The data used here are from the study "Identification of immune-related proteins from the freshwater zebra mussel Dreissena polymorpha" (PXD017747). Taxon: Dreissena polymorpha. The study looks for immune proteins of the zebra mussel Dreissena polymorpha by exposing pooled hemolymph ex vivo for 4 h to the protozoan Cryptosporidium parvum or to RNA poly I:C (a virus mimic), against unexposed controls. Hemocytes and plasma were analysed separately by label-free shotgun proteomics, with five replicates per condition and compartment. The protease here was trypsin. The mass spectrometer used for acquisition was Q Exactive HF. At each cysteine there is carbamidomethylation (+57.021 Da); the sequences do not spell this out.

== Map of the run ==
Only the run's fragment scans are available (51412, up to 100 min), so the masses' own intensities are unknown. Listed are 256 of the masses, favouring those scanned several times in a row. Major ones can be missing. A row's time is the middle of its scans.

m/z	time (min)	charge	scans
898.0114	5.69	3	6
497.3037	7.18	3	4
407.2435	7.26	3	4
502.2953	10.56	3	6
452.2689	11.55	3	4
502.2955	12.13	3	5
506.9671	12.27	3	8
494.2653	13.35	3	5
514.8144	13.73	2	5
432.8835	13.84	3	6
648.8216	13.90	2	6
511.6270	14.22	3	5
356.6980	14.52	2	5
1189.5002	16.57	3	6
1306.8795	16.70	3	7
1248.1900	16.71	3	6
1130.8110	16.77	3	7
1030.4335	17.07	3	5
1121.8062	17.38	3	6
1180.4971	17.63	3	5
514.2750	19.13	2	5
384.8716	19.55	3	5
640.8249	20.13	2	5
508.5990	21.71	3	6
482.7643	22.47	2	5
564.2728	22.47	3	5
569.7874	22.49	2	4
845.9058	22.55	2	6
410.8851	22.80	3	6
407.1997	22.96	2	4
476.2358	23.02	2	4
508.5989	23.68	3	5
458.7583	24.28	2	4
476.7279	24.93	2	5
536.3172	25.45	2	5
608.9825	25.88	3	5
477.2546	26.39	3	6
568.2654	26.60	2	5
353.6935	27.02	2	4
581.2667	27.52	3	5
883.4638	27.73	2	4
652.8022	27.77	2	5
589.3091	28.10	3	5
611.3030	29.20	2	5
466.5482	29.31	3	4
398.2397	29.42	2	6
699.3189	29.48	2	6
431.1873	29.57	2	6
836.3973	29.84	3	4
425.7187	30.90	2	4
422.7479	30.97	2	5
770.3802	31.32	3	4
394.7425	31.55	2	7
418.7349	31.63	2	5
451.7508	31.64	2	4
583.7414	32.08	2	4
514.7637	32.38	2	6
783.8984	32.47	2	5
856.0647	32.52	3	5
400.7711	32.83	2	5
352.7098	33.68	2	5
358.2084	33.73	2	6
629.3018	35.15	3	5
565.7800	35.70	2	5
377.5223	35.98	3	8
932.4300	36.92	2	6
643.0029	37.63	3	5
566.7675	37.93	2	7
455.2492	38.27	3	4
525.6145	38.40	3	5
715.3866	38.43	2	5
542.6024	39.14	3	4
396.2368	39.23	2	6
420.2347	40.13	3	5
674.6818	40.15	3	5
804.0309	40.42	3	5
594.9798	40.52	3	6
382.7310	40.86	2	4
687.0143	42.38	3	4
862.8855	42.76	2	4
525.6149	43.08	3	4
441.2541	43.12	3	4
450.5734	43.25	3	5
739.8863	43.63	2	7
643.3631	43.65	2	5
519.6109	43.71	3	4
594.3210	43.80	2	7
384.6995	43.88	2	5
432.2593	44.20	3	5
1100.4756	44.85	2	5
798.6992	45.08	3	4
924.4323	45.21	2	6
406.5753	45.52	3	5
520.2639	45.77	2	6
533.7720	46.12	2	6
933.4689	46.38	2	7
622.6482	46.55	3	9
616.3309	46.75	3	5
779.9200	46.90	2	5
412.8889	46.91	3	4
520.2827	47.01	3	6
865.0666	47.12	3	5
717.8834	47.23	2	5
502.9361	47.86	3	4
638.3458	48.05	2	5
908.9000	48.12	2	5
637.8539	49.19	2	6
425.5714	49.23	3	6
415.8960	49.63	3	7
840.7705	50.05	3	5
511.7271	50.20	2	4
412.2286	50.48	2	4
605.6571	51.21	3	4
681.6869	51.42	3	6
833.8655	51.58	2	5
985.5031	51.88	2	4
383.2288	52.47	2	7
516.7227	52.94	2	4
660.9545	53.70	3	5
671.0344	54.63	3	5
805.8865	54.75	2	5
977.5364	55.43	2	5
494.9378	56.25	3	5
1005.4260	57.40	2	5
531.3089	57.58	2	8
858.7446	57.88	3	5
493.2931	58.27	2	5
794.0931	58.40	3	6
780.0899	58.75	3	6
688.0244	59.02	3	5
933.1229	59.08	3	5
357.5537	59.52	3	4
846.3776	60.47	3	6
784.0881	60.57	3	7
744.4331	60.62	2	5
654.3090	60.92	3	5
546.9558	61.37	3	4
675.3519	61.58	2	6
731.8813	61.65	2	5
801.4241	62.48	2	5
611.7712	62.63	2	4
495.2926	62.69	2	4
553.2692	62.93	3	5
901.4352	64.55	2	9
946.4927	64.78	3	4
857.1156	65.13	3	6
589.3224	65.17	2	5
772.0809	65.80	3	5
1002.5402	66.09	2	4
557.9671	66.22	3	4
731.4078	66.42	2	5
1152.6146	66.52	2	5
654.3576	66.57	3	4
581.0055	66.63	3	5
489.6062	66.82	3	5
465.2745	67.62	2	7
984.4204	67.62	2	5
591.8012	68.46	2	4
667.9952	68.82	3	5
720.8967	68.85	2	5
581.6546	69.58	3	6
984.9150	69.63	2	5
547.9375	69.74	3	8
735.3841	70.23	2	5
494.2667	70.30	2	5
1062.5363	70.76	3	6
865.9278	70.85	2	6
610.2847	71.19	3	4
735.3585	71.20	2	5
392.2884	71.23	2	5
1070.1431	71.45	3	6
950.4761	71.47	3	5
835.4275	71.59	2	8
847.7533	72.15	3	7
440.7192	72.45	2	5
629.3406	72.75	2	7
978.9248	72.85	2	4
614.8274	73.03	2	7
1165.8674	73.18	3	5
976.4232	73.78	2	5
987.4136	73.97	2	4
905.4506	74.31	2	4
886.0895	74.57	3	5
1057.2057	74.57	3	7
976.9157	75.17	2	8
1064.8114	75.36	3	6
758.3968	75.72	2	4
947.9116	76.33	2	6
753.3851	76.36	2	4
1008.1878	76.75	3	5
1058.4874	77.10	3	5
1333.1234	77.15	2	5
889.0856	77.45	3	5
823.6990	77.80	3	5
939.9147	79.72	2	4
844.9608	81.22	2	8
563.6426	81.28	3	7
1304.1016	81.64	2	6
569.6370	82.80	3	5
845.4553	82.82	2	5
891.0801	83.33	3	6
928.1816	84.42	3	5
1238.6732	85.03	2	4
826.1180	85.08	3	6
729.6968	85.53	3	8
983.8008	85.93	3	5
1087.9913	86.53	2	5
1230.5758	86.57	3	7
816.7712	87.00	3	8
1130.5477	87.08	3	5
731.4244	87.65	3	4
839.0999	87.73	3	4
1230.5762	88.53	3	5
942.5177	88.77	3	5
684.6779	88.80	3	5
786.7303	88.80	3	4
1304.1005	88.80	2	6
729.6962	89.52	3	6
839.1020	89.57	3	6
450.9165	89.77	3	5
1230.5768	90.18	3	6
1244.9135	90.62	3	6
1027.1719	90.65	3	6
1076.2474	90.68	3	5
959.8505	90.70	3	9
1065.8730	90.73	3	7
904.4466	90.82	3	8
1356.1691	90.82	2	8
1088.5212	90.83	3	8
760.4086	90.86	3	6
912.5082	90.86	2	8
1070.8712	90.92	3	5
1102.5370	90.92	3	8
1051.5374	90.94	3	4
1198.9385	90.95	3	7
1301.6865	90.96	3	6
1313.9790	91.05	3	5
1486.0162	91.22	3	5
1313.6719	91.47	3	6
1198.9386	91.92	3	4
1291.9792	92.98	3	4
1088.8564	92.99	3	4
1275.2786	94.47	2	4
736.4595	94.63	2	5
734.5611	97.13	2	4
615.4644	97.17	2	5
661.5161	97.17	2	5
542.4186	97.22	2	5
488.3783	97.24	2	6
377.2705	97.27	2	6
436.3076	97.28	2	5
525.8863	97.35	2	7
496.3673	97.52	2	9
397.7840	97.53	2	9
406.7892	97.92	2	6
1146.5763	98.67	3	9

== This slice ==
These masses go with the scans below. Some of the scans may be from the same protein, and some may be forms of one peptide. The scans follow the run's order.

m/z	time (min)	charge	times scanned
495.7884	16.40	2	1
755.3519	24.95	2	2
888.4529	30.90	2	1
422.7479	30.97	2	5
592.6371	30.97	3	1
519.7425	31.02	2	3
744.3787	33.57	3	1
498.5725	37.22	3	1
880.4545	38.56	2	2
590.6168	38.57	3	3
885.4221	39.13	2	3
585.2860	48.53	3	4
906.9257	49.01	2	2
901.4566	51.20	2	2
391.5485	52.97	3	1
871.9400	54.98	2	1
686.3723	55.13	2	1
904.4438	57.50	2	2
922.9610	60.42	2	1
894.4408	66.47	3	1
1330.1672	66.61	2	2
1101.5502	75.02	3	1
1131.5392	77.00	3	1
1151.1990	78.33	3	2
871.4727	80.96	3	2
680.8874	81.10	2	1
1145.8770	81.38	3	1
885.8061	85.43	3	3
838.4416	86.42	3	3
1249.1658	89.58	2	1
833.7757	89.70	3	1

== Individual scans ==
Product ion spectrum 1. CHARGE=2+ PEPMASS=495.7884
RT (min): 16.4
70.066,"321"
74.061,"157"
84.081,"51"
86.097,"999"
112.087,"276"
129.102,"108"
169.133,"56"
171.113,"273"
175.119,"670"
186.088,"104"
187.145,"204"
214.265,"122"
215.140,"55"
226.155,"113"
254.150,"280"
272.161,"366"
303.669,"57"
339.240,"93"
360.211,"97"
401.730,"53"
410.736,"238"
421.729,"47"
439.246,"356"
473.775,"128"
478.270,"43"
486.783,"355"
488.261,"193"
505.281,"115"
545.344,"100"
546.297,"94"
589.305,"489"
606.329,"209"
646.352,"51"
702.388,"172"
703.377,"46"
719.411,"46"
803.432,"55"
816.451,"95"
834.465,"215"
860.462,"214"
Fragment matches: 175.12 = y1 +R, 505.28 = y4 +SSR, 606.33 = y5 +T, 303.67 = y5^2, 719.41 = y6 +L, 360.21 = y6^2, 410.74 = y7^2 +T, 439.25 = y8^2 +G, 171.11 = b2 +LG, 272.16 = b3 +T, 816.45 = b8, 488.26 = y4-17, 589.31 = y5-17, 702.39 = y6-17, 803.43 = y7-17, 401.73 = y7-18^2, 860.46 = y8-17, 254.15 = b3-18, 486.78 = p-18^2, 187.15 = internal TL-28, 215.14 = internal TL, 74.06 = imm T, 86.10 = imm L/I, 112.09 = imm R-17
ID: LGTLTSSRR
How sure: 99%
From: F-actin cross-linking protein (DPMN_090261, A0A9D4KXE1)

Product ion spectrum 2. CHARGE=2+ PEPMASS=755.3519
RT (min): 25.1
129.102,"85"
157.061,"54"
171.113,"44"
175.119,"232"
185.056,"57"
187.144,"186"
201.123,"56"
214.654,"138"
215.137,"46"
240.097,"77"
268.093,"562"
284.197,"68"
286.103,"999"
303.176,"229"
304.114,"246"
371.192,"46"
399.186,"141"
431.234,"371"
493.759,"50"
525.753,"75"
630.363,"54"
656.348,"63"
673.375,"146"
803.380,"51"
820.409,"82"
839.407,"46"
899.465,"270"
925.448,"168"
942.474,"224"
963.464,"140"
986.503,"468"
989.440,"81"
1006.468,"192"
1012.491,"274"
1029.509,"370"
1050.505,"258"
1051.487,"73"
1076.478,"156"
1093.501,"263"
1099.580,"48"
Fragment matches: 175.12 = y1 +R, 303.18 = y2 +Q, 431.23 = y3 +Q, 673.38 = y5 +AK[+43.0058], 820.41 = y6 +M[+15.9949], 1006.47 = y8 +GE, 1093.50 = y9 +S, 304.11 = b3 +DST, 656.35 = y5-17, 803.38 = y6-17, 942.47 = y8-64, 989.44 = y8-17, 1029.51 = y9-64, 1076.48 = y9-17, 185.06 = b2-18, 286.10 = b3-18, 399.19 = b4-18, 187.14 = internal TL-28, 201.12 = internal LS, 215.14 = internal TL
ID: DSTLSGEM[+15.9949]AK[+43.0058]QQR
How sure: 90%
From: F-actin cross-linking protein (DPMN_090261, A0A9D4KXE1)

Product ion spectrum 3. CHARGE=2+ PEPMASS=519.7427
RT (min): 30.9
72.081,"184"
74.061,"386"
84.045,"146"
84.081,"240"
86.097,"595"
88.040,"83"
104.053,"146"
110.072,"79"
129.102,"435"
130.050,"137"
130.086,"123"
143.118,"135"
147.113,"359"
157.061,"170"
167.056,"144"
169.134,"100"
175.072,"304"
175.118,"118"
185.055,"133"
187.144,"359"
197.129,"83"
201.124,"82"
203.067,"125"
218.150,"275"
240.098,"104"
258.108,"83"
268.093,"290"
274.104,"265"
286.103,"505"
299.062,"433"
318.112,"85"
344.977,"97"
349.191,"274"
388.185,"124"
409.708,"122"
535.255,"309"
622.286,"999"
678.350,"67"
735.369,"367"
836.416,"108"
Relative to scan 2, this peptide measures about 471.22 Da lighter. Shifted by that mass: that scan's y6 to 349.19 (y3 here), y8 to 535.26 (y5 here), y9 to 622.29 (y6 here).
Fragment matches: 147.11 = y1 +K, 218.15 = y2 +A, 349.19 = y3 +M, 535.26 = y5 +GE, 622.29 = y6 +S, 735.37 = y7 +L, 836.42 = y8 +T, 203.07 = b2 +DS, 129.10 = y1-18, 130.09 = y1-17, 201.12 = y2-17, 409.71 = y8-18^2, 185.06 = b2-18, 286.10 = b3-18, 88.04 = a1, 175.07 = a2, 274.10 = internal SGE, 318.11 = internal GEM, 74.06 = imm T, 84.05 = imm E-18, 84.08 = imm K-17, 86.10 = imm L/I, 104.05 = imm M
ID: DSTLSGEMAK
How sure: 99%
From: F-actin cross-linking protein (DPMN_090261, A0A9D4KXE1)

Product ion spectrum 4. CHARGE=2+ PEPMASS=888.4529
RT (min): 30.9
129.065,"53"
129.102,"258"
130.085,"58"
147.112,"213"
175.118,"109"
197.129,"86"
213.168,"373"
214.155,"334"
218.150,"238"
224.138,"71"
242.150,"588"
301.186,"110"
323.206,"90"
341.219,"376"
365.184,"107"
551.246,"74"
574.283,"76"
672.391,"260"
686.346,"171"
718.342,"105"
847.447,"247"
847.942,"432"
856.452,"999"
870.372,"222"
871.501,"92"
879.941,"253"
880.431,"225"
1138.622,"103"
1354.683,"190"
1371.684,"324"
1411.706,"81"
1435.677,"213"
Fragment matches: 147.11 = y1 +K, 218.15 = y2 +A, 365.18 = y3 +M[+15.9949], 551.25 = y5 +GE, 1435.68 = y13, 718.34 = y13^2, 242.15 = b2 +QL, 341.22 = b3 +V, 1138.62 = b10, 1411.71 = b13 +SGE, 129.10 = y1-18, 130.09 = y1-17, 301.19 = y3-64, 574.28 = y6-64, 1371.68 = y13-64, 686.35 = y13-64^2, 224.14 = b2-18, 323.21 = b3-18, 214.16 = a2, 856.45 = p-64^2, 879.94 = p-17^2, 197.13 = internal VP
ID: QLVPQRDSTLSGEM[+15.9949]AK
How sure: 90%
From: F-actin cross-linking protein (DPMN_090261, A0A9D4KXE1)

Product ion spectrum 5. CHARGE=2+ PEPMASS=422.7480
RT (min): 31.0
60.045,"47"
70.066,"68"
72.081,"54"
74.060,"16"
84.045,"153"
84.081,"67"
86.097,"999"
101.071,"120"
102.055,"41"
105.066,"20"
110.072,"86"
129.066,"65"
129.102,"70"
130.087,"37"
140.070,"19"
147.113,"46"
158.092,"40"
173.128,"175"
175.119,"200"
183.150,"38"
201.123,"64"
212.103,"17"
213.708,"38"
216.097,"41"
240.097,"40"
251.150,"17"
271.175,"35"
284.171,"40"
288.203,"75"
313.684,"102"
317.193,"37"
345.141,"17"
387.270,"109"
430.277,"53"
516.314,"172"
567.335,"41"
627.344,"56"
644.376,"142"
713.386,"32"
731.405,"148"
Fragment matches: 175.12 = y1 +R, 288.20 = y2 +L, 387.27 = y3 +V, 516.31 = y4 +E, 644.38 = y5 +Q, 731.41 = y6 +S, 201.12 = b2 +LS, 158.09 = y1-17, 271.18 = y2-17, 627.34 = y5-17, 313.68 = y5-18^2, 173.13 = a2, 216.10 = internal SQ, 345.14 = internal SQE, 60.05 = imm S, 72.08 = imm V, 84.05 = imm E-18, 86.10 = imm L/I, 101.07 = imm Q, 102.06 = imm E
ID: LSQEVLR
How sure: 98%
From: F-actin cross-linking protein (DPMN_090261, A0A9D4KXE1)

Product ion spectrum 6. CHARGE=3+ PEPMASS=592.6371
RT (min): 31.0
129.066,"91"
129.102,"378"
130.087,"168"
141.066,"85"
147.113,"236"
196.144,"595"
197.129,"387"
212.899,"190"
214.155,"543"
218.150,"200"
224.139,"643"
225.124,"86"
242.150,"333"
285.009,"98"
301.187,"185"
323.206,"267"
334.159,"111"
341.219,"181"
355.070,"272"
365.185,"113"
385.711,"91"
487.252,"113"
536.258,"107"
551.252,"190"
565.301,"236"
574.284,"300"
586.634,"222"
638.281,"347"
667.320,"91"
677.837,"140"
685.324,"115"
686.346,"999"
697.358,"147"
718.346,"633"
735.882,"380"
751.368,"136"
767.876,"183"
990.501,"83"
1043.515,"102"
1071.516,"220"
The same neutral mass as scan 4, at another charge and at about the same time. The peaks in common include scan 4's b2, b3, y1, y2, y3, y5 and y13^2.
Fragment matches: 147.11 = y1 +K, 218.15 = y2 +A, 365.19 = y3 +M[+15.9949], 551.25 = y5 +GE, 638.28 = y6 +S, 751.37 = y7 +L, 718.35 = y13^2, 767.88 = y14^2 +V, 242.15 = b2 +QL, 341.22 = b3 +V, 129.10 = y1-18, 130.09 = y1-17, 301.19 = y3-64, 487.25 = y5-64, 574.28 = y6-64, 686.35 = y13-64^2, 735.88 = y14-64^2, 224.14 = b2-18, 225.12 = b2-17, 323.21 = b3-18, 697.36 = b13-18^2, 214.16 = a2, 586.63 = p-18^3, 197.13 = internal VP, 685.32 = internal PQRDST
ID: QLVPQRDSTLSGEM[+15.9949]AK
How sure: 99%
From: F-actin cross-linking protein (DPMN_090261, A0A9D4KXE1)

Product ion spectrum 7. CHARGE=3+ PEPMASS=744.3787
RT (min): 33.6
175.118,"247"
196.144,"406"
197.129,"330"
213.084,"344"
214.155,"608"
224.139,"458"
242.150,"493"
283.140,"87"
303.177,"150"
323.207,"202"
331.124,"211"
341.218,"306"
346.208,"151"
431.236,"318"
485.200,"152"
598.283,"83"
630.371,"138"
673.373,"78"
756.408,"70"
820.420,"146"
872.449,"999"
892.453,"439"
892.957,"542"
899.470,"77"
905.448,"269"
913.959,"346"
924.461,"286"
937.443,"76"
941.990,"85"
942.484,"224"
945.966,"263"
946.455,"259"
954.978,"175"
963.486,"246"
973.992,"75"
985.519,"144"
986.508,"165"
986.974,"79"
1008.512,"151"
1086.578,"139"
Fragment matches: 175.12 = y1 +R, 303.18 = y2 +Q, 431.24 = y3 +Q, 673.37 = y5 +AK[+43.0058], 242.15 = b2 +QL, 341.22 = b3 +V, 756.41 = y6-64, 937.44 = y16-17^2, 986.97 = y17-17^2, 224.14 = b2-18, 323.21 = b3-18, 1008.51 = b9-17, 214.16 = a2, 197.13 = internal VP
ID: QLVPQRDSTLSGEM[+15.9949]AK[+43.0058]QQR
How sure: 40%
From: F-actin cross-linking protein (DPMN_090261, A0A9D4KXE1), if the peptide is right

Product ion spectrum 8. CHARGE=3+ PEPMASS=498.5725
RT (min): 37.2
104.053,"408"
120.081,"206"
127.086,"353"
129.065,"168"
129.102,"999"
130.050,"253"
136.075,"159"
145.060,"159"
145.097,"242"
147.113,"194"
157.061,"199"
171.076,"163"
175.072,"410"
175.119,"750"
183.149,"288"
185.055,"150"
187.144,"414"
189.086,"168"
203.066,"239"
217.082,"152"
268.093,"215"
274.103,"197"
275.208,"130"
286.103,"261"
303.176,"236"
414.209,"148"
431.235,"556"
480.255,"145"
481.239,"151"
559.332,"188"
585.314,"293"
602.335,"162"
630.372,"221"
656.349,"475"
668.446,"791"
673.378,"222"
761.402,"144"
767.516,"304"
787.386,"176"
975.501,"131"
Against scan 2, the neutral mass is about 15.99 Da lighter. Shared peaks include that scan's y1, y2, y3 and y5.
Fragment matches: 175.12 = y1 +R, 303.18 = y2 +Q, 431.24 = y3 +Q, 602.34 = y4 +K[+43.0058], 673.38 = y5 +A, 203.07 = b2 +DS, 414.21 = y3-17, 585.31 = y4-17, 656.35 = y5-17, 787.39 = y6-17, 185.06 = b2-18, 286.10 = b3-18, 175.07 = a2, 274.10 = internal SGE, 104.05 = imm M
ID: DSTLSGEMAK[+43.0058]QQR
How sure: 90%
From: F-actin cross-linking protein (DPMN_090261, A0A9D4KXE1)

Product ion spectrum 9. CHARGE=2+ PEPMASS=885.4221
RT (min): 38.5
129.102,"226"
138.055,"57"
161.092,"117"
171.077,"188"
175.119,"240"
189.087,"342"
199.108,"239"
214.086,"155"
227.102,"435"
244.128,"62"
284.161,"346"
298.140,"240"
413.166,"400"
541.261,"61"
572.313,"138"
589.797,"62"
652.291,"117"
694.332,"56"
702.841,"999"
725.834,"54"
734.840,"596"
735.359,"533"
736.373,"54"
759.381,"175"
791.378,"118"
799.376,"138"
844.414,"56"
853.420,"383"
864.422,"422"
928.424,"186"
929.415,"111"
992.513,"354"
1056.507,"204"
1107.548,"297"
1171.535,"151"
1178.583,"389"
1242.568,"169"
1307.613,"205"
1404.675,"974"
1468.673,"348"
Fragment matches: 175.12 = y1 +R, 799.38 = y6, 928.42 = y7 +E, 1056.51 = y8 +K, 1171.54 = y9 +D, 1242.57 = y10 +A, 1468.67 = y12 +PE, 734.84 = y12^2, 791.38 = y13^2 +L, 189.09 = b2 +ST, 572.31 = y5-64, 864.42 = y7-64, 992.51 = y8-64, 1107.55 = y9-64, 1178.58 = y10-64, 1307.61 = y11-64, 1404.68 = y12-64, 702.84 = y12-64^2, 725.83 = y12-18^2, 759.38 = y13-64^2, 171.08 = b2-18, 284.16 = b3-18, 161.09 = a2, 853.42 = p-64^2, 298.14 = internal PEA, 413.17 = internal PEAD, 541.26 = internal PEADK
ID: STLPEADKEYNSIM[+15.9949]R
How sure: 99%
From: F-actin cross-linking protein (DPMN_090261, A0A9D4KXE1)

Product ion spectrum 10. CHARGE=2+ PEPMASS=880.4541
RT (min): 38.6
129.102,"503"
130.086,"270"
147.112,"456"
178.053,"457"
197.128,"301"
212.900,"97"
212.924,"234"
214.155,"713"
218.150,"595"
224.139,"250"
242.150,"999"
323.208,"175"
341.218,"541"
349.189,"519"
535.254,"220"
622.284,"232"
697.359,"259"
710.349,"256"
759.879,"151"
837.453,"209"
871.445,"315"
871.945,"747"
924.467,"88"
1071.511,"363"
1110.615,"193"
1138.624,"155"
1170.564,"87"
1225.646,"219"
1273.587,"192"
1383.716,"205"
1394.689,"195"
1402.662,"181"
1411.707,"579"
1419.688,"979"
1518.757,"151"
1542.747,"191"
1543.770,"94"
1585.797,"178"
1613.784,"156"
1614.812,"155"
Relative to scan 6, the neutral mass is about 16.00 Da lighter. Shared peaks include that scan's b2, b3, y1 and y2. Shifted by that mass, divided by the ion's charge: that scan's y3 to 349.19, y5 to 535.25, y6 to 622.28, y13^2 to 710.35, y14^2 to 759.88.
Fragment matches: 147.11 = y1 +K, 218.15 = y2 +A, 349.19 = y3 +M, 535.25 = y5 +GE, 622.28 = y6 +S, 1419.69 = y13, 710.35 = y13^2, 1518.76 = y14 +V, 759.88 = y14^2, 242.15 = b2 +QL, 341.22 = b3 +V, 837.45 = b7, 1138.62 = b10 +STL, 1225.65 = b11 +S, 1411.71 = b13 +GE, 1542.75 = b14 +M, 1613.78 = b15 +A, 129.10 = y1-18, 130.09 = y1-17, 1402.66 = y13-17, 1614.81 = y15-17, 224.14 = b2-18, 323.21 = b3-18, 1394.69 = b13-17, 697.36 = b13-18^2, 214.16 = a2, 1383.72 = a13, 1585.80 = a15, 871.45 = p-18^2, 871.95 = p-17^2, 197.13 = internal VP
ID: QLVPQRDSTLSGEMAK
How sure: 99%
From: F-actin cross-linking protein (DPMN_090261, A0A9D4KXE1)

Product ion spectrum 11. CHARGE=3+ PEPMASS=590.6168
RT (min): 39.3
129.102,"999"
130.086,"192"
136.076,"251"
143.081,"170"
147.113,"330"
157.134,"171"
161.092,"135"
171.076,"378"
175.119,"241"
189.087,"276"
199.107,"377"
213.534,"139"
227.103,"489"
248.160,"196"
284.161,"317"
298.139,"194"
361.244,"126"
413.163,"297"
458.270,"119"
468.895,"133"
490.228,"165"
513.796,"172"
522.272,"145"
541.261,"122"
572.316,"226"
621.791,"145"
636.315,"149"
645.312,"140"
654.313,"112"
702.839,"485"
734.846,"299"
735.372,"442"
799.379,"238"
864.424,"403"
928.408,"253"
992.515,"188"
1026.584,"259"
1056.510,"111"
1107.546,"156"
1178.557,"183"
The same neutral mass as scan 9, in a different charge state. Shared peaks include scan 9's b2, y1, y6, y7, y8 and y12^2.
Fragment matches: 175.12 = y1 +R, 522.27 = y4 +SIM[+15.9949], 636.32 = y5 +N, 799.38 = y6 +Y, 928.41 = y7 +E, 1056.51 = y8 +K, 621.79 = y10^2 +AD, 734.85 = y12^2 +PE, 490.23 = y12^3, 189.09 = b2 +ST, 458.27 = y4-64, 572.32 = y5-64, 864.42 = y7-64, 992.52 = y8-64, 1107.55 = y9-64, 702.84 = y12-64^2, 171.08 = b2-18, 284.16 = b3-18, 161.09 = a2, 298.14 = internal PEA, 541.26 = internal PEADK, 136.08 = imm Y
ID: STLPEADKEYNSIM[+15.9949]R
How sure: 99%
From: F-actin cross-linking protein (DPMN_090261, A0A9D4KXE1)

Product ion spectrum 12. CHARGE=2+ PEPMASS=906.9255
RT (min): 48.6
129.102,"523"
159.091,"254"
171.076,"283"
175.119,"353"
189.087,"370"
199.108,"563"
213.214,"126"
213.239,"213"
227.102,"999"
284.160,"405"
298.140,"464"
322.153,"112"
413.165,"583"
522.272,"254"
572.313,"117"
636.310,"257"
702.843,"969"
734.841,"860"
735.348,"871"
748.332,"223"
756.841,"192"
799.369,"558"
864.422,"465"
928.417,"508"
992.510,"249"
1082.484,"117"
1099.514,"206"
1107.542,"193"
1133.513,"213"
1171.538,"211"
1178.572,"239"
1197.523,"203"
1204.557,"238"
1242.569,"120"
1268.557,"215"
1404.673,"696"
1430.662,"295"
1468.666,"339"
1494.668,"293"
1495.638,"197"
Fragment matches: no ion series assigned
ID: none found

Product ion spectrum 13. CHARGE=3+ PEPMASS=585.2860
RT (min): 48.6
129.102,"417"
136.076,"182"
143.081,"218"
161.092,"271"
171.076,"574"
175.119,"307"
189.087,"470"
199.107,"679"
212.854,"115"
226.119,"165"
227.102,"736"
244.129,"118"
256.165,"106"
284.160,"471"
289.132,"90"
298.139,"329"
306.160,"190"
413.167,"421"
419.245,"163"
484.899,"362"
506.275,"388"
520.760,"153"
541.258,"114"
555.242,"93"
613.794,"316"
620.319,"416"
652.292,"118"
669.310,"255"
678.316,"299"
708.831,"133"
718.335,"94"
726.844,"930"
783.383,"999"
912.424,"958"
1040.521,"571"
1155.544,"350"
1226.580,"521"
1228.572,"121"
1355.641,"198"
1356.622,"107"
Relative to scan 11, this peptide measures about 15.99 Da lighter. Recurring here: scan 11's b2 and y1. Moved by the same mass: scan 11's y4 to 506.28, y5 to 620.32, y6 to 783.38, y7 to 912.42, y8 to 1040.52.
Fragment matches: 175.12 = y1 +R, 306.16 = y2 +M, 419.25 = y3 +I, 506.28 = y4 +S, 620.32 = y5 +N, 783.38 = y6 +Y, 912.42 = y7 +E, 1040.52 = y8 +K, 520.76 = y8^2, 1155.54 = y9 +D, 1226.58 = y10 +A, 613.79 = y10^2, 1355.64 = y11 +E, 678.32 = y11^2, 726.84 = y12^2 +P, 484.90 = y12^3, 189.09 = b2 +ST, 289.13 = y2-17, 669.31 = y11-18^2, 718.34 = y12-17^2, 171.08 = b2-18, 284.16 = b3-18, 161.09 = a2, 199.11 = internal PE-28, 227.10 = internal PE, 244.13 = internal DK, 298.14 = internal PEA, 413.17 = internal PEAD, 541.26 = internal PEADK, 136.08 = imm Y
ID: STLPEADKEYNSIMR
How sure: 99%
From: F-actin cross-linking protein (DPMN_090261, A0A9D4KXE1)

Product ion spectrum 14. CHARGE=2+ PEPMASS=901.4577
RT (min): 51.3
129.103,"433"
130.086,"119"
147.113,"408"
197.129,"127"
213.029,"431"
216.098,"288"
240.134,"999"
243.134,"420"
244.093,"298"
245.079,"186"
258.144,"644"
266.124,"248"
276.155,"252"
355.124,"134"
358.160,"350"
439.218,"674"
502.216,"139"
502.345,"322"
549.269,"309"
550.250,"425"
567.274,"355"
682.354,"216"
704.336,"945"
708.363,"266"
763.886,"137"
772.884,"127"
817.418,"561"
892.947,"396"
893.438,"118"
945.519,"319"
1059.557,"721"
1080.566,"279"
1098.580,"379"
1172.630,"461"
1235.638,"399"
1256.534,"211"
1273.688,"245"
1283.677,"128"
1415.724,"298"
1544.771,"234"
Fragment matches: 147.11 = y1 +K, 276.16 = y2 +E, 439.22 = y3 +Y, 567.27 = y4 +Q, 704.34 = y5 +H, 817.42 = y6 +L, 945.52 = y7 +K, 1059.56 = y8 +N, 1172.63 = y9 +L, 1415.72 = y11 +DQ, 708.36 = y11^2, 1544.77 = y12 +E, 772.88 = y12^2, 258.14 = b3 +GSL, 502.22 = b5 +ED, 1098.58 = b10, 1235.64 = b11 +H, 682.35 = b12^2 +Q, 763.89 = b13^2 +Y, 129.10 = y1-18, 130.09 = y1-17, 549.27 = y4-18, 550.25 = y4-17, 1283.68 = y10-17, 240.13 = b3-18, 1080.57 = b10-18, 892.95 = p-17^2, 216.10 = internal DQ-28, 243.13 = internal LE, 244.09 = internal DQ, 245.08 = internal ED, 266.12 = internal HQ, 358.16 = internal LED
ID: GSLEDQLNKLHQYEK
How sure: 99%
From: F-actin cross-linking protein (DPMN_090261, A0A9D4KXE1)

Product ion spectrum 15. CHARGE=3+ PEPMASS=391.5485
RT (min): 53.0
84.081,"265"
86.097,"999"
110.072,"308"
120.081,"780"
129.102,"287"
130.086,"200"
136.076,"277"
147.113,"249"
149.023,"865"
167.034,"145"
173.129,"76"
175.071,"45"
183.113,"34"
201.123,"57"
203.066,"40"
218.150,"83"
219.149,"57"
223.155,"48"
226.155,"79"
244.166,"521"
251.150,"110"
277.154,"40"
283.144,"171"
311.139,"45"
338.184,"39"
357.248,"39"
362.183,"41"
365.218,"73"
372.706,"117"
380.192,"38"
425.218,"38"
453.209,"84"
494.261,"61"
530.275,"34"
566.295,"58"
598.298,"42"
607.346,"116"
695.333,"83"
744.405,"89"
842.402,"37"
Fragment matches: 147.11 = y1 +K, 218.15 = y2 +A, 365.22 = y3 +F, 183.11 = y3^2, 494.26 = y4 +E, 607.35 = y5 +L, 744.41 = y6 +H, 372.71 = y6^2, 530.28 = y9^2 +DSL, 566.30 = b5, 129.10 = y1-18, 130.09 = y1-17, 201.12 = a2, 175.07 = internal DS-28, 203.07 = internal DS, 223.16 = internal LH-28, 251.15 = internal LH, 338.18 = internal SLH, 362.18 = internal HLE-18, 380.19 = internal HLE, 453.21 = internal DSLH, 84.08 = imm K-17, 86.10 = imm L/I, 110.07 = imm H, 120.08 = imm F
ID: IDSLHLEFAK
How sure: 99%
From: F-actin cross-linking protein (DPMN_090261, A0A9D4KXE1)

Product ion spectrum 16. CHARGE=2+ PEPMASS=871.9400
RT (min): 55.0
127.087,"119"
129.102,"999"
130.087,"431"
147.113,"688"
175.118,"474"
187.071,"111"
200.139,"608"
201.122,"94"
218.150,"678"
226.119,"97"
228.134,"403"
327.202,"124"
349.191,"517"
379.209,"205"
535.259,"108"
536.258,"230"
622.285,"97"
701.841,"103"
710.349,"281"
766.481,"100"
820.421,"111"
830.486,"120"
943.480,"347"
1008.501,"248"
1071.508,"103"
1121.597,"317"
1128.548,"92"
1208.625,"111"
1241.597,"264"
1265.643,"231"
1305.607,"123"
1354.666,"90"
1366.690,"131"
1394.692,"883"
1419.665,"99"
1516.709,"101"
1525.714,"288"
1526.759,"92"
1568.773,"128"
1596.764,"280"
Compared with scan 10, this peptide measures about 17.03 Da lighter. Recurring here: scan 10's y1, y2, y3, y5, y6, y13 and y13^2. Shifted by that mass: that scan's b7 to 820.42, b10 to 1121.60, b11 to 1208.63, b13 to 1394.69, b14 to 1525.71.
Fragment matches: 147.11 = y1 +K, 218.15 = y2 +A, 349.19 = y3 +M, 535.26 = y5 +GE, 622.29 = y6 +S, 1419.67 = y13, 710.35 = y13^2, 820.42 = b7, 1008.50 = b9 +ST, 1121.60 = b10 +L, 1208.63 = b11 +S, 1265.64 = b12 +G, 1394.69 = b13 +E, 1525.71 = b14 +M, 1596.76 = b15 +A, 129.10 = y1-18, 130.09 = y1-17, 200.14 = y2-18, 201.12 = y2-17, 1305.61 = y12-17, 701.84 = y13-17^2, 1366.69 = a13, 1568.77 = a15, 187.07 = internal GE, 226.12 = internal PQ
ID: [-17.0265]-QLVPQRDSTLSGEMAK
How sure: 99%
From: F-actin cross-linking protein (DPMN_090261, A0A9D4KXE1)

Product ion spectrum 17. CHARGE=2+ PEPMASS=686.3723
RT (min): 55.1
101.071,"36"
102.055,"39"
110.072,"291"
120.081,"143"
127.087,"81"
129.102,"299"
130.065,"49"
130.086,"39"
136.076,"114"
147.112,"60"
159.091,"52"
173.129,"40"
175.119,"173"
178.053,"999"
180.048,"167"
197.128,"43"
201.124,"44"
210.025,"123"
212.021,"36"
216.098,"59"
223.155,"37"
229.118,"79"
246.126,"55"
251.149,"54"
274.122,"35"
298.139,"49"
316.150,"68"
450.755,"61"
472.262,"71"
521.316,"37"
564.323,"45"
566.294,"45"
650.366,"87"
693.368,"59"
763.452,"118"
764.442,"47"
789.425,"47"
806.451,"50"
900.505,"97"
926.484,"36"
Relative to scan 15, the neutral mass is about 199.11 Da heavier. Recurring here: scan 15's b5. Moved by the same mass, divided by the ion's charge: that scan's y3 to 564.32 (y4 here), y4 to 693.37 (y5 here), y5 to 806.45 (y6 here), y6^2 to 472.26 (y7^2 here).
Fragment matches: 175.12 = y1 +R, 564.32 = y4 +FAK[+43.0058], 693.37 = y5 +E, 806.45 = y6 +L, 472.26 = y7^2 +H, 229.12 = b2 +ID, 316.15 = b3 +S, 566.29 = b5 +LH, 789.43 = y6-17, 926.48 = y7-17, 298.14 = b3-18, 201.12 = a2, 102.06 = imm E, 110.07 = imm H, 120.08 = imm F
ID: IDSLHLEFAK[+43.0058]R
How sure: 85%
From: F-actin cross-linking protein (DPMN_090261, A0A9D4KXE1)

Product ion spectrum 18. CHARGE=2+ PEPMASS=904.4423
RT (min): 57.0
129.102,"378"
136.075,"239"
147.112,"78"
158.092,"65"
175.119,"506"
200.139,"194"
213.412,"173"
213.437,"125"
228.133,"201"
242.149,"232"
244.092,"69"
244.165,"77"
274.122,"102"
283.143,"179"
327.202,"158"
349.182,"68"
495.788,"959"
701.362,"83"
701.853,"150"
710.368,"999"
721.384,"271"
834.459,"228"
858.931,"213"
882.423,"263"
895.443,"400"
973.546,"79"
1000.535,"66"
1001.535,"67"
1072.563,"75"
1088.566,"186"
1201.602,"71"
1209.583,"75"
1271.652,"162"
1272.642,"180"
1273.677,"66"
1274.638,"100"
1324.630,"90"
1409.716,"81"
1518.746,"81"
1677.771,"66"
Fragment matches: 175.12 = y1 +R, 349.18 = y3 +SS, 721.38 = y7, 834.46 = y8 +L, 495.79 = y9^2 +R, 710.37 = y12^2 +QWD, 274.12 = b2 +IC, 158.09 = y1-17, 973.55 = y9-17, 1088.57 = y10-17, 1274.64 = y11-17, 701.36 = y12-18^2, 701.85 = y12-17^2, 1677.77 = y14-17, 895.44 = p-18^2, 244.09 = internal DQ
ID: ICDQWDRLGTLTSSR
How sure: 99%
From: F-actin cross-linking protein (DPMN_090261, A0A9D4KXE1)

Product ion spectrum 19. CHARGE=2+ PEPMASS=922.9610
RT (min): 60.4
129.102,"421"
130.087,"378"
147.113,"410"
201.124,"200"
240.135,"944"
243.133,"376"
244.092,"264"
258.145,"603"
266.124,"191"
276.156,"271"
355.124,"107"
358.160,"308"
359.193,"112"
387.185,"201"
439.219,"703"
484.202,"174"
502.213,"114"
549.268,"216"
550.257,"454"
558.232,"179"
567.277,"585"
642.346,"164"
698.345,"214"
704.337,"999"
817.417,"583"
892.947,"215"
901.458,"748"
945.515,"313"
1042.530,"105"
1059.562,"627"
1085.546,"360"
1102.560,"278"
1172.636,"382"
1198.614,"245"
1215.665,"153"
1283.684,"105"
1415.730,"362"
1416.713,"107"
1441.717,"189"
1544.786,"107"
Fragment matches: no ion series assigned
ID: unknown

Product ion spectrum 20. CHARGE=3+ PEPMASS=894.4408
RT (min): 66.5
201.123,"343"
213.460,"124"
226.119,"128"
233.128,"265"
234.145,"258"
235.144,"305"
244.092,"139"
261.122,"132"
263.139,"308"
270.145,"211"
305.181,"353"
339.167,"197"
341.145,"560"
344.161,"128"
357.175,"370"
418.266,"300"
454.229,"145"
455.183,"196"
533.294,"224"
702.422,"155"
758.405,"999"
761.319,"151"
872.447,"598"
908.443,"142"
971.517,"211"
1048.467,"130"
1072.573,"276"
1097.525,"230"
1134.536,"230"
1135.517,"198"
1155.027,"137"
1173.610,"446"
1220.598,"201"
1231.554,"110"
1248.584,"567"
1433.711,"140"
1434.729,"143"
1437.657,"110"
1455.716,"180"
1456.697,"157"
Fragment matches: 234.15 = y2 +SK, 305.18 = y3 +A, 418.27 = y4 +I, 533.29 = y5 +D, 758.41 = y7 +PQ, 872.45 = y8 +N, 971.52 = y9 +V, 1072.57 = y10 +T, 1173.61 = y11 +T, 1097.53 = y20^2, 201.12 = b2 +LS, 1134.54 = b11, 1248.58 = b12 +N, 270.15 = b3-18, 357.18 = b4-18, 1231.55 = b12-17, 226.12 = internal PQ, 233.13 = internal PY-28, 244.09 = internal QD, 261.12 = internal PY, 341.15 = internal PQD, 454.23 = internal PQDI
ID: LSSSIGINNPENPYTTVNPQDIASK with a sodium ion in place of a proton (+21.982 Da) (unlocalised)
How sure: 90%
From: F-actin cross-linking protein (DPMN_090261, A0A9D4KXE1)

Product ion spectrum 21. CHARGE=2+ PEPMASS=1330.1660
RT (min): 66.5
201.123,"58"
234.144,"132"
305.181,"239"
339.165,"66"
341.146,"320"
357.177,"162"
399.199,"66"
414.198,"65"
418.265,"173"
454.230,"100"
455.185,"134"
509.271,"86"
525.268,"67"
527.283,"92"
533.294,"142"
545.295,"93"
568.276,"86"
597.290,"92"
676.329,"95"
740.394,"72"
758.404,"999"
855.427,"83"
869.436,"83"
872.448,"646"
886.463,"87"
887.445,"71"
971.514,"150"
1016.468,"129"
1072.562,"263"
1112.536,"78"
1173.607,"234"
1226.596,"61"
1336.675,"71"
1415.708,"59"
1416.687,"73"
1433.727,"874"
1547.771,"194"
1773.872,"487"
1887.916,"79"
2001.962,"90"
Against scan 20, this peptide measures about 21.98 Da lighter. Shared peaks include that scan's y3, y4, y5, y7, y8, y9, y10 and y11. Shifted by that mass: that scan's b12 to 1226.60.
Fragment matches: 234.14 = y2 +SK, 305.18 = y3 +A, 418.27 = y4 +I, 533.29 = y5 +D, 758.40 = y7 +PQ, 872.45 = y8 +N, 971.51 = y9 +V, 1072.56 = y10 +T, 1173.61 = y11 +T, 1336.68 = y12 +Y, 1433.73 = y13 +P, 1547.77 = y14 +N, 1773.87 = y16 +PE, 887.45 = y16^2, 1887.92 = y17 +N, 2001.96 = y18 +N, 201.12 = b2 +LS, 545.30 = b6, 886.46 = b9 +INN, 1226.60 = b12 +PEN, 740.39 = y7-18, 855.43 = y8-17, 1415.71 = y13-18, 1416.69 = y13-17, 357.18 = b4-18, 527.28 = b6-18, 869.44 = b9-17, 341.15 = internal NPE, 399.20 = internal GINN, 454.23 = internal PQDI, 455.19 = internal NNPE, 525.27 = internal PQDIA, 676.33 = internal PYTTVN
ID: LSSSIGINNPENPYTTVNPQDIASK
How sure: 99%
From: F-actin cross-linking protein (DPMN_090261, A0A9D4KXE1)

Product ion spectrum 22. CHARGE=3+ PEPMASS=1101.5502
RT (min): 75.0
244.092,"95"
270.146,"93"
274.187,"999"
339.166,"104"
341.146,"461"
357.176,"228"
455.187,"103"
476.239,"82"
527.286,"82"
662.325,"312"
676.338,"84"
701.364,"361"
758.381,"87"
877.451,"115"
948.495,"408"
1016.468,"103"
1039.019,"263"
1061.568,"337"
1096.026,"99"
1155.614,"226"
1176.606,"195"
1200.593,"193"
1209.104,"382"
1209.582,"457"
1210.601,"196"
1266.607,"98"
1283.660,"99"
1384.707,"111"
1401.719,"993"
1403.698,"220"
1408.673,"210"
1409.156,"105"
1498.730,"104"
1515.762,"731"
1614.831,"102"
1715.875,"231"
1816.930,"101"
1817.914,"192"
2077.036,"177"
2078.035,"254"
Against scan 21, the neutral mass is about 643.31 Da heavier. Shifted by that mass: scan 21's y2 to 877.45 (y7 here), y3 to 948.50 (y8 here), y4 to 1061.57 (y9 here), y5 to 1176.61 (y10 here), y7 to 1401.72 (y12 here).
Fragment matches: 274.19 = y2 +VR, 476.24 = y4 +SD, 662.33 = y5 +W, 877.45 = y7 +SK, 948.50 = y8 +A, 1061.57 = y9 +I, 1176.61 = y10 +D, 1401.72 = y12 +PQ, 701.36 = y12^2, 1515.76 = y13 +N, 758.38 = y13^2, 1614.83 = y14 +V, 1715.88 = y15 +T, 1816.93 = y16 +T, 2077.04 = y18 +PY, 1039.02 = y18^2, 1096.03 = y19^2 +N, 1209.10 = y21^2 +PE, 1384.71 = y12-17, 1498.73 = y13-17, 1200.59 = y21-17^2, 270.15 = b3-18, 357.18 = b4-18, 527.29 = b6-18, 1209.58 = b12-17, 244.09 = internal EN, 341.15 = internal NPE, 455.19 = internal NNPE, 2078.04 = y18 13C
ID: LSSSIGINNPENPYTTVNPQDIASKWSDVR
How sure: 99%
From: F-actin cross-linking protein (DPMN_090261, A0A9D4KXE1)

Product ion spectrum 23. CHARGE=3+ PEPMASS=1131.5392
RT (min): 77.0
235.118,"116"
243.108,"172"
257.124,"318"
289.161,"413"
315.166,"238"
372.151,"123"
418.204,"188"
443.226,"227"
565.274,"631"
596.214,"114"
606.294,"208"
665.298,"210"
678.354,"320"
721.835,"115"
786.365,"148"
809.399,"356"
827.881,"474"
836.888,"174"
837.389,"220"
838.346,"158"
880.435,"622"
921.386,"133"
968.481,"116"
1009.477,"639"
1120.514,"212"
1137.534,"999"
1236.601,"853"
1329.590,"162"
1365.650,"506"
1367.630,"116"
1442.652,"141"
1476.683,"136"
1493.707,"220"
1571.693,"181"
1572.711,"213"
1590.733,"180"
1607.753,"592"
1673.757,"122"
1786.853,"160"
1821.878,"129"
Fragment matches: 289.16 = y2 +NR, 418.20 = y3 +E, 565.27 = y4 +F, 678.35 = y5 +I, 809.40 = y6 +M, 880.44 = y7 +A, 1009.48 = y8 +E, 1137.53 = y9 +Q, 1236.60 = y10 +V, 1365.65 = y11 +E, 1493.71 = y12 +Q, 1607.75 = y13 +N, 1821.88 = y15 +TI, 315.17 = b3 +SVQ, 443.23 = b4 +Q, 606.29 = b5 +Y, 968.48 = b8 +KPH, 1329.59 = b11 +MDD, 665.30 = b11^2, 721.84 = b12^2 +L, 786.37 = b13^2 +E, 836.89 = b14^2 +T, 1120.51 = y9-17, 1476.68 = y12-17, 1590.73 = y13-17, 827.88 = b14-18^2, 235.12 = internal PH, 243.11 = internal NQ, 257.12 = internal QQ, 372.15 = internal NQE, 596.21 = internal PHMDD, 837.39 = b14^2 13C
ID: SVQQYKPHMDDLETINQEVQEAMIFENR
How sure: 99%
From: F-actin cross-linking protein (DPMN_090261, A0A9D4KXE1)

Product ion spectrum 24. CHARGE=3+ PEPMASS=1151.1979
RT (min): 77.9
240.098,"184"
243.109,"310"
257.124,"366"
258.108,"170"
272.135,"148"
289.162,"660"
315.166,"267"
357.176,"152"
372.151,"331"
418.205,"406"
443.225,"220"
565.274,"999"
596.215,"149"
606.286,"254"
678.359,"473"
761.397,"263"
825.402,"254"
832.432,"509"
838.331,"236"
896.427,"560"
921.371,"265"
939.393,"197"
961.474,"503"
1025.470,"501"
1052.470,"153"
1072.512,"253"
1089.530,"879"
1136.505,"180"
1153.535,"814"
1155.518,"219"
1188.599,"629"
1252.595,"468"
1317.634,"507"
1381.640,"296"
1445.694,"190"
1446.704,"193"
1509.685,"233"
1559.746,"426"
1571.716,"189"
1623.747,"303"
Against scan 23, the neutral mass is about 58.98 Da heavier. The peaks in common include that scan's b3, b4, b5, y2, y3, y4 and y5.
Fragment matches: 289.16 = y2 +NR, 418.21 = y3 +E, 565.27 = y4 +F, 678.36 = y5 +I, 825.40 = y6 +M[+15.9949], 896.43 = y7 +A, 1025.47 = y8 +E, 1153.54 = y9 +Q, 1252.60 = y10 +V, 1381.64 = y11 +E, 1509.69 = y12 +Q, 1623.75 = y13 +N, 1155.52 = y19^2, 315.17 = b3 +SVQ, 443.23 = b4 +Q, 606.29 = b5 +Y, 272.14 = y2-17, 761.40 = y6-64, 832.43 = y7-64, 961.47 = y8-64, 1089.53 = y9-64, 1136.51 = y9-17, 1188.60 = y10-64, 1445.69 = y12-64, 1559.75 = y13-64, 240.10 = internal QE-18, 243.11 = internal NQ, 257.12 = internal QQ, 258.11 = internal QE, 357.18 = internal QEV, 372.15 = internal NQE, 596.22 = internal PHMDD, 1446.70 = y12-64 13C
ID: SVQQYK[+43.0058]PHMDDLETINQEVQEAM[+15.9949]IFENR
How sure: 90%
From: F-actin cross-linking protein (DPMN_090261, A0A9D4KXE1)

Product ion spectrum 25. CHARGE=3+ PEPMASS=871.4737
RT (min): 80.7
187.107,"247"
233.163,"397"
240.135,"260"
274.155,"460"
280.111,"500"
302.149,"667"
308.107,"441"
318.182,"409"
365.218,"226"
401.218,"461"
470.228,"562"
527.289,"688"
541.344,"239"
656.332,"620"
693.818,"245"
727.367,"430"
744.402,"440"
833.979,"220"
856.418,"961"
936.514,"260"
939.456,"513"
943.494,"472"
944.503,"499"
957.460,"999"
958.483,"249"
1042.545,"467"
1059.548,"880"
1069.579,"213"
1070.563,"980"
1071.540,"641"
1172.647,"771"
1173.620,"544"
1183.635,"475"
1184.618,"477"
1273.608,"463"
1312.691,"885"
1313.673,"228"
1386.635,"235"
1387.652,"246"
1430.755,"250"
Fragment matches: 365.22 = y3 +FAK, 744.40 = y6 +HLE, 944.50 = y8 +SL, 1059.55 = y9 +D, 1172.65 = y10 +I, 527.29 = b5, 656.33 = b6 +E, 727.37 = b7 +A, 856.42 = b8 +E, 957.46 = b9 +T, 1070.56 = b10 +I, 1183.64 = b11 +L, 1312.69 = b12 +E, 1184.62 = y21-17^2, 939.46 = b9-18, 470.23 = b9-18^2
ID: RAALDEAETILEKIDSLHLEFAK
How sure: 99%
From: F-actin cross-linking protein (DPMN_090261, A0A9D4KXE1)

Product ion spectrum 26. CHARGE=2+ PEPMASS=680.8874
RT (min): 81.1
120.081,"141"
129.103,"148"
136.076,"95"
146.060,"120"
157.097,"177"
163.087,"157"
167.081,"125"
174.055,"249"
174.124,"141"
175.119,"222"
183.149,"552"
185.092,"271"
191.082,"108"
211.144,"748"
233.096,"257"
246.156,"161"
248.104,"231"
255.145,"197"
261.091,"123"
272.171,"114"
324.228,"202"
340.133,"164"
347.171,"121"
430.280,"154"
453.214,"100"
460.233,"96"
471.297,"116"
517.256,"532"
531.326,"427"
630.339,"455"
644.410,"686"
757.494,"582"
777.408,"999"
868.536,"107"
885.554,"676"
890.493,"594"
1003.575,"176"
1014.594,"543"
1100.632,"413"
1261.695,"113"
Fragment matches: 175.12 = y1 +R, 246.16 = y2 +A, 430.28 = y4 +AI, 531.33 = y5 +T, 644.41 = y6 +L, 757.49 = y7 +L, 885.55 = y8 +Q, 1014.59 = y9 +E, 1261.70 = y11 +GW[+3.9949], 157.10 = b2 +VG, 347.17 = b3 +W[+3.9949], 129.10 = a2
ID: VGW[+3.9949]EQLLTAIAR
How sure: 90%
From: F-actin cross-linking protein (DPMN_090261, A0A9D4KXE1)

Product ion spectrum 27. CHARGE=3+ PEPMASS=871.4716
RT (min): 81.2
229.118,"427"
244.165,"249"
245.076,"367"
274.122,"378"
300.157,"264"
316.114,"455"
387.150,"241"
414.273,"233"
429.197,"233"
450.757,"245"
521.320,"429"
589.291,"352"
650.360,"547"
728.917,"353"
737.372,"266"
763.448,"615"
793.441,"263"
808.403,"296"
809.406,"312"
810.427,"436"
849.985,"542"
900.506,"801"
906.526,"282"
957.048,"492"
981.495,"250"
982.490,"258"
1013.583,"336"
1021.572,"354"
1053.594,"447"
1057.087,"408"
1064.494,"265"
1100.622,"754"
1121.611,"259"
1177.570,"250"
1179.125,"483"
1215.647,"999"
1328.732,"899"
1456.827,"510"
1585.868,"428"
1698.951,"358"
Fragment matches: 521.32 = y4, 650.36 = y5 +E, 763.45 = y6 +L, 900.51 = y7 +H, 450.76 = y7^2, 1013.58 = y8 +L, 1100.62 = y9 +S, 1215.65 = y10 +D, 1328.73 = y11 +I, 1456.83 = y12 +K, 728.92 = y12^2, 1585.87 = y13 +E, 793.44 = y13^2, 1698.95 = y14 +L, 849.99 = y14^2, 906.53 = y15^2 +I, 957.05 = y16^2 +T, 1021.57 = y17^2 +E, 1057.09 = y18^2 +A, 1121.61 = y19^2 +E, 1179.13 = y20^2 +D, 229.12 = internal LD, 245.08 = internal DE, 300.16 = internal ALD, 316.11 = internal DEA, 429.20 = internal ALDE
ID: AALDEAETILEKIDSLHLEFAKR
How sure: 99%
From: F-actin cross-linking protein (DPMN_090261, A0A9D4KXE1)

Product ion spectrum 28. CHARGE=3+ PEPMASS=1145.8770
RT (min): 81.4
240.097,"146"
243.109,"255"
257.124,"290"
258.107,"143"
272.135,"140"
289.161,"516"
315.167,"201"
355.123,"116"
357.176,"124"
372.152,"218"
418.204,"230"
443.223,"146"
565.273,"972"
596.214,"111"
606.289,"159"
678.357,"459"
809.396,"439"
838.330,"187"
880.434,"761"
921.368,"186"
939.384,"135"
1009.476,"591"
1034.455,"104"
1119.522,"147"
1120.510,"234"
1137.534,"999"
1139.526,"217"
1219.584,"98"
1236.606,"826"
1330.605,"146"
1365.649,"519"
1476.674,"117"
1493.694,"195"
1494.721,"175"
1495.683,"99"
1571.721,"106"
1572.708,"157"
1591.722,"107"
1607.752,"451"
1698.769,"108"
Compared with scan 24, the neutral mass is about 15.96 Da lighter. Shared peaks include scan 24's b3, b4, b5, y2, y3, y4 and y5. Moved by the same mass: scan 24's y10 to 1236.61, y11 to 1365.65, y12 to 1493.69, y13 to 1607.75.
Fragment matches: 289.16 = y2 +NR, 418.20 = y3 +E, 565.27 = y4 +F, 678.36 = y5 +I, 809.40 = y6 +M, 880.43 = y7 +A, 1009.48 = y8 +E, 1137.53 = y9 +Q, 1236.61 = y10 +V, 1365.65 = y11 +E, 1493.69 = y12 +Q, 1607.75 = y13 +N, 315.17 = b3 +SVQ, 443.22 = b4 +Q, 606.29 = b5 +Y, 272.14 = y2-17, 1119.52 = y9-18, 1120.51 = y9-17, 1219.58 = y10-17, 1476.67 = y12-17, 240.10 = internal QE-18, 243.11 = internal NQ, 257.12 = internal QQ, 258.11 = internal QE, 357.18 = internal QEV, 372.15 = internal NQE, 596.21 = internal PHMDD
ID: SVQQYK[+43.0058]PHMDDLETINQEVQEAMIFENR
How sure: 90%
From: F-actin cross-linking protein (DPMN_090261, A0A9D4KXE1)

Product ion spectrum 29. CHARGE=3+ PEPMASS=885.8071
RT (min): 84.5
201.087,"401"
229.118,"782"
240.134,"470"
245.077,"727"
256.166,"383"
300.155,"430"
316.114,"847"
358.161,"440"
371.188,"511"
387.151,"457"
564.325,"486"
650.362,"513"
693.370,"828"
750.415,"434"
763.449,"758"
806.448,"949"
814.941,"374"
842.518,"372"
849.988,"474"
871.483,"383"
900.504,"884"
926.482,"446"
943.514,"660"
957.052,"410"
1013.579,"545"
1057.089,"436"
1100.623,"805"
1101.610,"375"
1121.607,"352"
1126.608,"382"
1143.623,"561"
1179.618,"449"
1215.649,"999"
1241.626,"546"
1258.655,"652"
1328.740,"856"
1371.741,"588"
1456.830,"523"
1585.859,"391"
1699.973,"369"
Fragment matches: no ion series assigned
ID: unknown

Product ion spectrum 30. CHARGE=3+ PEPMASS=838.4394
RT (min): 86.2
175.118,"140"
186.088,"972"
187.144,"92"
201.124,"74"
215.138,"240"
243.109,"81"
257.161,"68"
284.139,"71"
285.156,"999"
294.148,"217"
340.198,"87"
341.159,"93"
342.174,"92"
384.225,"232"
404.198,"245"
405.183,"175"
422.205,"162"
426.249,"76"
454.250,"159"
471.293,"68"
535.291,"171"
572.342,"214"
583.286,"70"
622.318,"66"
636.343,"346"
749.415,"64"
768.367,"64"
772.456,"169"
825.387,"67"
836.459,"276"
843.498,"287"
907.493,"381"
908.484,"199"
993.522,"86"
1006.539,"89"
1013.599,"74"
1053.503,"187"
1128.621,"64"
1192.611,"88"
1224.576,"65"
Fragment matches: 294.15 = y2 +M[+15.9949]K, 422.21 = y3 +Q, 535.29 = y4 +I, 636.34 = y5 +T, 749.42 = y6 +I, 836.46 = y7 +S, 907.49 = y8 +A, 454.25 = y8^2, 1192.61 = y11 +DAV, 186.09 = b2 +AN, 285.16 = b3 +V, 384.23 = b4 +V, 404.20 = y3-18, 405.18 = y3-17, 471.29 = y4-64, 572.34 = y5-64, 772.46 = y7-64, 843.50 = y8-64, 1013.60 = y10-64, 1128.62 = y11-64, 257.16 = a3, 187.14 = internal IT-28, 201.12 = internal SI, 215.14 = internal IT, 243.11 = internal NQ, 284.14 = internal PW, 341.16 = internal GPW, 768.37 = internal PWIENQ
ID: ANVVGPWIENQLDAVASITIQM[+15.9949]K
How sure: 99%
From: F-actin cross-linking protein (DPMN_090261, A0A9D4KXE1)

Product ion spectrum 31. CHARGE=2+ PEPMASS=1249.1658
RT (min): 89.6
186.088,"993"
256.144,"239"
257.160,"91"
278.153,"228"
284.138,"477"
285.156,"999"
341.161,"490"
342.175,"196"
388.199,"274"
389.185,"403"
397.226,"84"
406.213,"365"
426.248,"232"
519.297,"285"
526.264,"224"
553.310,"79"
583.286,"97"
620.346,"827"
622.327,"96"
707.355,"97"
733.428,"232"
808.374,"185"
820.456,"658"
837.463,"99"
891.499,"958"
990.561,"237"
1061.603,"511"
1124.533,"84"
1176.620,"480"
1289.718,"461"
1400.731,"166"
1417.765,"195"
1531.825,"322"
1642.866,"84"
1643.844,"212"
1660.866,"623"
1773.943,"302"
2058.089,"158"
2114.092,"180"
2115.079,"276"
Compared with scan 30, the neutral mass is about 15.98 Da lighter. The peaks in common include scan 30's b2 and b3. Moved by the same mass: that scan's y6 to 733.43, y8 to 891.50, y11 to 1176.62.
Fragment matches: 278.15 = y2 +MK, 406.21 = y3 +Q, 519.30 = y4 +I, 620.35 = y5 +T, 733.43 = y6 +I, 820.46 = y7 +S, 891.50 = y8 +A, 990.56 = y9 +V, 1061.60 = y10 +A, 1176.62 = y11 +D, 1289.72 = y12 +L, 1417.77 = y13 +Q, 1531.83 = y14 +N, 1660.87 = y15 +E, 1773.94 = y16 +I, 2114.09 = y19 +GPW, 186.09 = b2 +AN, 285.16 = b3 +V, 837.46 = b8, 388.20 = y3-18, 389.19 = y3-17, 1400.73 = y13-17, 1642.87 = y15-18, 1643.84 = y15-17, 707.36 = b7-17, 257.16 = a3, 256.14 = internal PW-28, 284.14 = internal PW, 341.16 = internal GPW, 397.23 = internal PWI, 526.26 = internal PWIE, 2115.08 = y19 13C
ID: ANVVGPWIENQLDAVASITIQMK
How sure: 99%
From: F-actin cross-linking protein (DPMN_090261, A0A9D4KXE1)

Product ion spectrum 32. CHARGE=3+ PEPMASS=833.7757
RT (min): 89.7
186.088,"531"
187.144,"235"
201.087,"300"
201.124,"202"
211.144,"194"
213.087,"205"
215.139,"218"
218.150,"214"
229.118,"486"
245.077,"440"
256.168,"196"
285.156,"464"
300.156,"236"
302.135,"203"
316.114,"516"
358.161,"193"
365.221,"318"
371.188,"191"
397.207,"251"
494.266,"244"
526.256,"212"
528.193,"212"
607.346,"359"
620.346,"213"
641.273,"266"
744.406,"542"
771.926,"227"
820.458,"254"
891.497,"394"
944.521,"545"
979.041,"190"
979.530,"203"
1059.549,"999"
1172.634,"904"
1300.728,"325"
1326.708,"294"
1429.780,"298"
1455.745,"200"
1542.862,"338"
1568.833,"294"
Fragment matches: no ion series assigned
ID: no confident match

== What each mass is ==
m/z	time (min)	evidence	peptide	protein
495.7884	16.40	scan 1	LGTLTSSRR	F-actin cross-linking protein (A0A9D4KXE1)
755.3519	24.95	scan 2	DSTLSGEM[+15.9949]AK[+43.0058]QQR	F-actin cross-linking protein (A0A9D4KXE1)
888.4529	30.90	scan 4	QLVPQRDSTLSGEM[+15.9949]AK	F-actin cross-linking protein (A0A9D4KXE1)
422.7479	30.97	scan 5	LSQEVLR	F-actin cross-linking protein (A0A9D4KXE1)
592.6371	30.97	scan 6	QLVPQRDSTLSGEM[+15.9949]AK	F-actin cross-linking protein (A0A9D4KXE1)
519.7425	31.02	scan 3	DSTLSGEMAK	F-actin cross-linking protein (A0A9D4KXE1)
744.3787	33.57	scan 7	QLVPQRDSTLSGEM[+15.9949]AK[+43.0058]QQR (only a guess)	F-actin cross-linking protein (A0A9D4KXE1), if the peptide is right
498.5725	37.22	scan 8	DSTLSGEMAK[+43.0058]QQR	F-actin cross-linking protein (A0A9D4KXE1)
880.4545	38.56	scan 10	QLVPQRDSTLSGEMAK	F-actin cross-linking protein (A0A9D4KXE1)
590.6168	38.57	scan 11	STLPEADKEYNSIM[+15.9949]R	F-actin cross-linking protein (A0A9D4KXE1)
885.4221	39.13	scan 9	STLPEADKEYNSIM[+15.9949]R	F-actin cross-linking protein (A0A9D4KXE1)
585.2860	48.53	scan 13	STLPEADKEYNSIMR	F-actin cross-linking protein (A0A9D4KXE1)
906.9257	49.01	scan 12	unassigned	-
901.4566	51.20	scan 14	GSLEDQLNKLHQYEK	F-actin cross-linking protein (A0A9D4KXE1)
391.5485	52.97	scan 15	IDSLHLEFAK	F-actin cross-linking protein (A0A9D4KXE1)
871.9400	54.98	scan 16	[-17.0265]-QLVPQRDSTLSGEMAK	F-actin cross-linking protein (A0A9D4KXE1)
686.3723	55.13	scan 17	IDSLHLEFAK[+43.0058]R	F-actin cross-linking protein (A0A9D4KXE1)
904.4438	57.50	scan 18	ICDQWDRLGTLTSSR	F-actin cross-linking protein (A0A9D4KXE1)
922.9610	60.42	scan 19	unassigned	-
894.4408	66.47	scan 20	LSSSIGINNPENPYTTVNPQDIASK with a sodium ion in place of a proton (+21.982 Da) (unlocalised)	F-actin cross-linking protein (A0A9D4KXE1)
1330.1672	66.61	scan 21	LSSSIGINNPENPYTTVNPQDIASK	F-actin cross-linking protein (A0A9D4KXE1)
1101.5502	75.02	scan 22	LSSSIGINNPENPYTTVNPQDIASKWSDVR	F-actin cross-linking protein (A0A9D4KXE1)
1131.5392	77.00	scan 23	SVQQYKPHMDDLETINQEVQEAMIFENR	F-actin cross-linking protein (A0A9D4KXE1)
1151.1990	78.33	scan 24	SVQQYK[+43.0058]PHMDDLETINQEVQEAM[+15.9949]IFENR	F-actin cross-linking protein (A0A9D4KXE1)
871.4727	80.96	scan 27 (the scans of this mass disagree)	AALDEAETILEKIDSLHLEFAKR	F-actin cross-linking protein (A0A9D4KXE1)
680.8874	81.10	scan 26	VGW[+3.9949]EQLLTAIAR	F-actin cross-linking protein (A0A9D4KXE1)
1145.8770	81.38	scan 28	SVQQYK[+43.0058]PHMDDLETINQEVQEAMIFENR	F-actin cross-linking protein (A0A9D4KXE1)
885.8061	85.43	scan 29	unassigned	-
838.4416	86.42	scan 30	ANVVGPWIENQLDAVASITIQM[+15.9949]K	F-actin cross-linking protein (A0A9D4KXE1)
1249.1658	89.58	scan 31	ANVVGPWIENQLDAVASITIQMK	F-actin cross-linking protein (A0A9D4KXE1)
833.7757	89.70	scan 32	unassigned	-

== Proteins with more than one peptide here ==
- Scans 1, 2, 3, 4, 5, 6, 8, 9, 10, 11, 13, 14, 15, 16, 17, 18, 20, 21, 22, 23, 24, 25, 26, 27, 28, 30 and 31: 17 peptides of F-actin cross-linking protein (DPMN_090261, A0A9D4KXE1). These scans cover residues 478-516, 555-625, 637-702 and 713-724 of its 927 residues. Scan 7 may belong here too.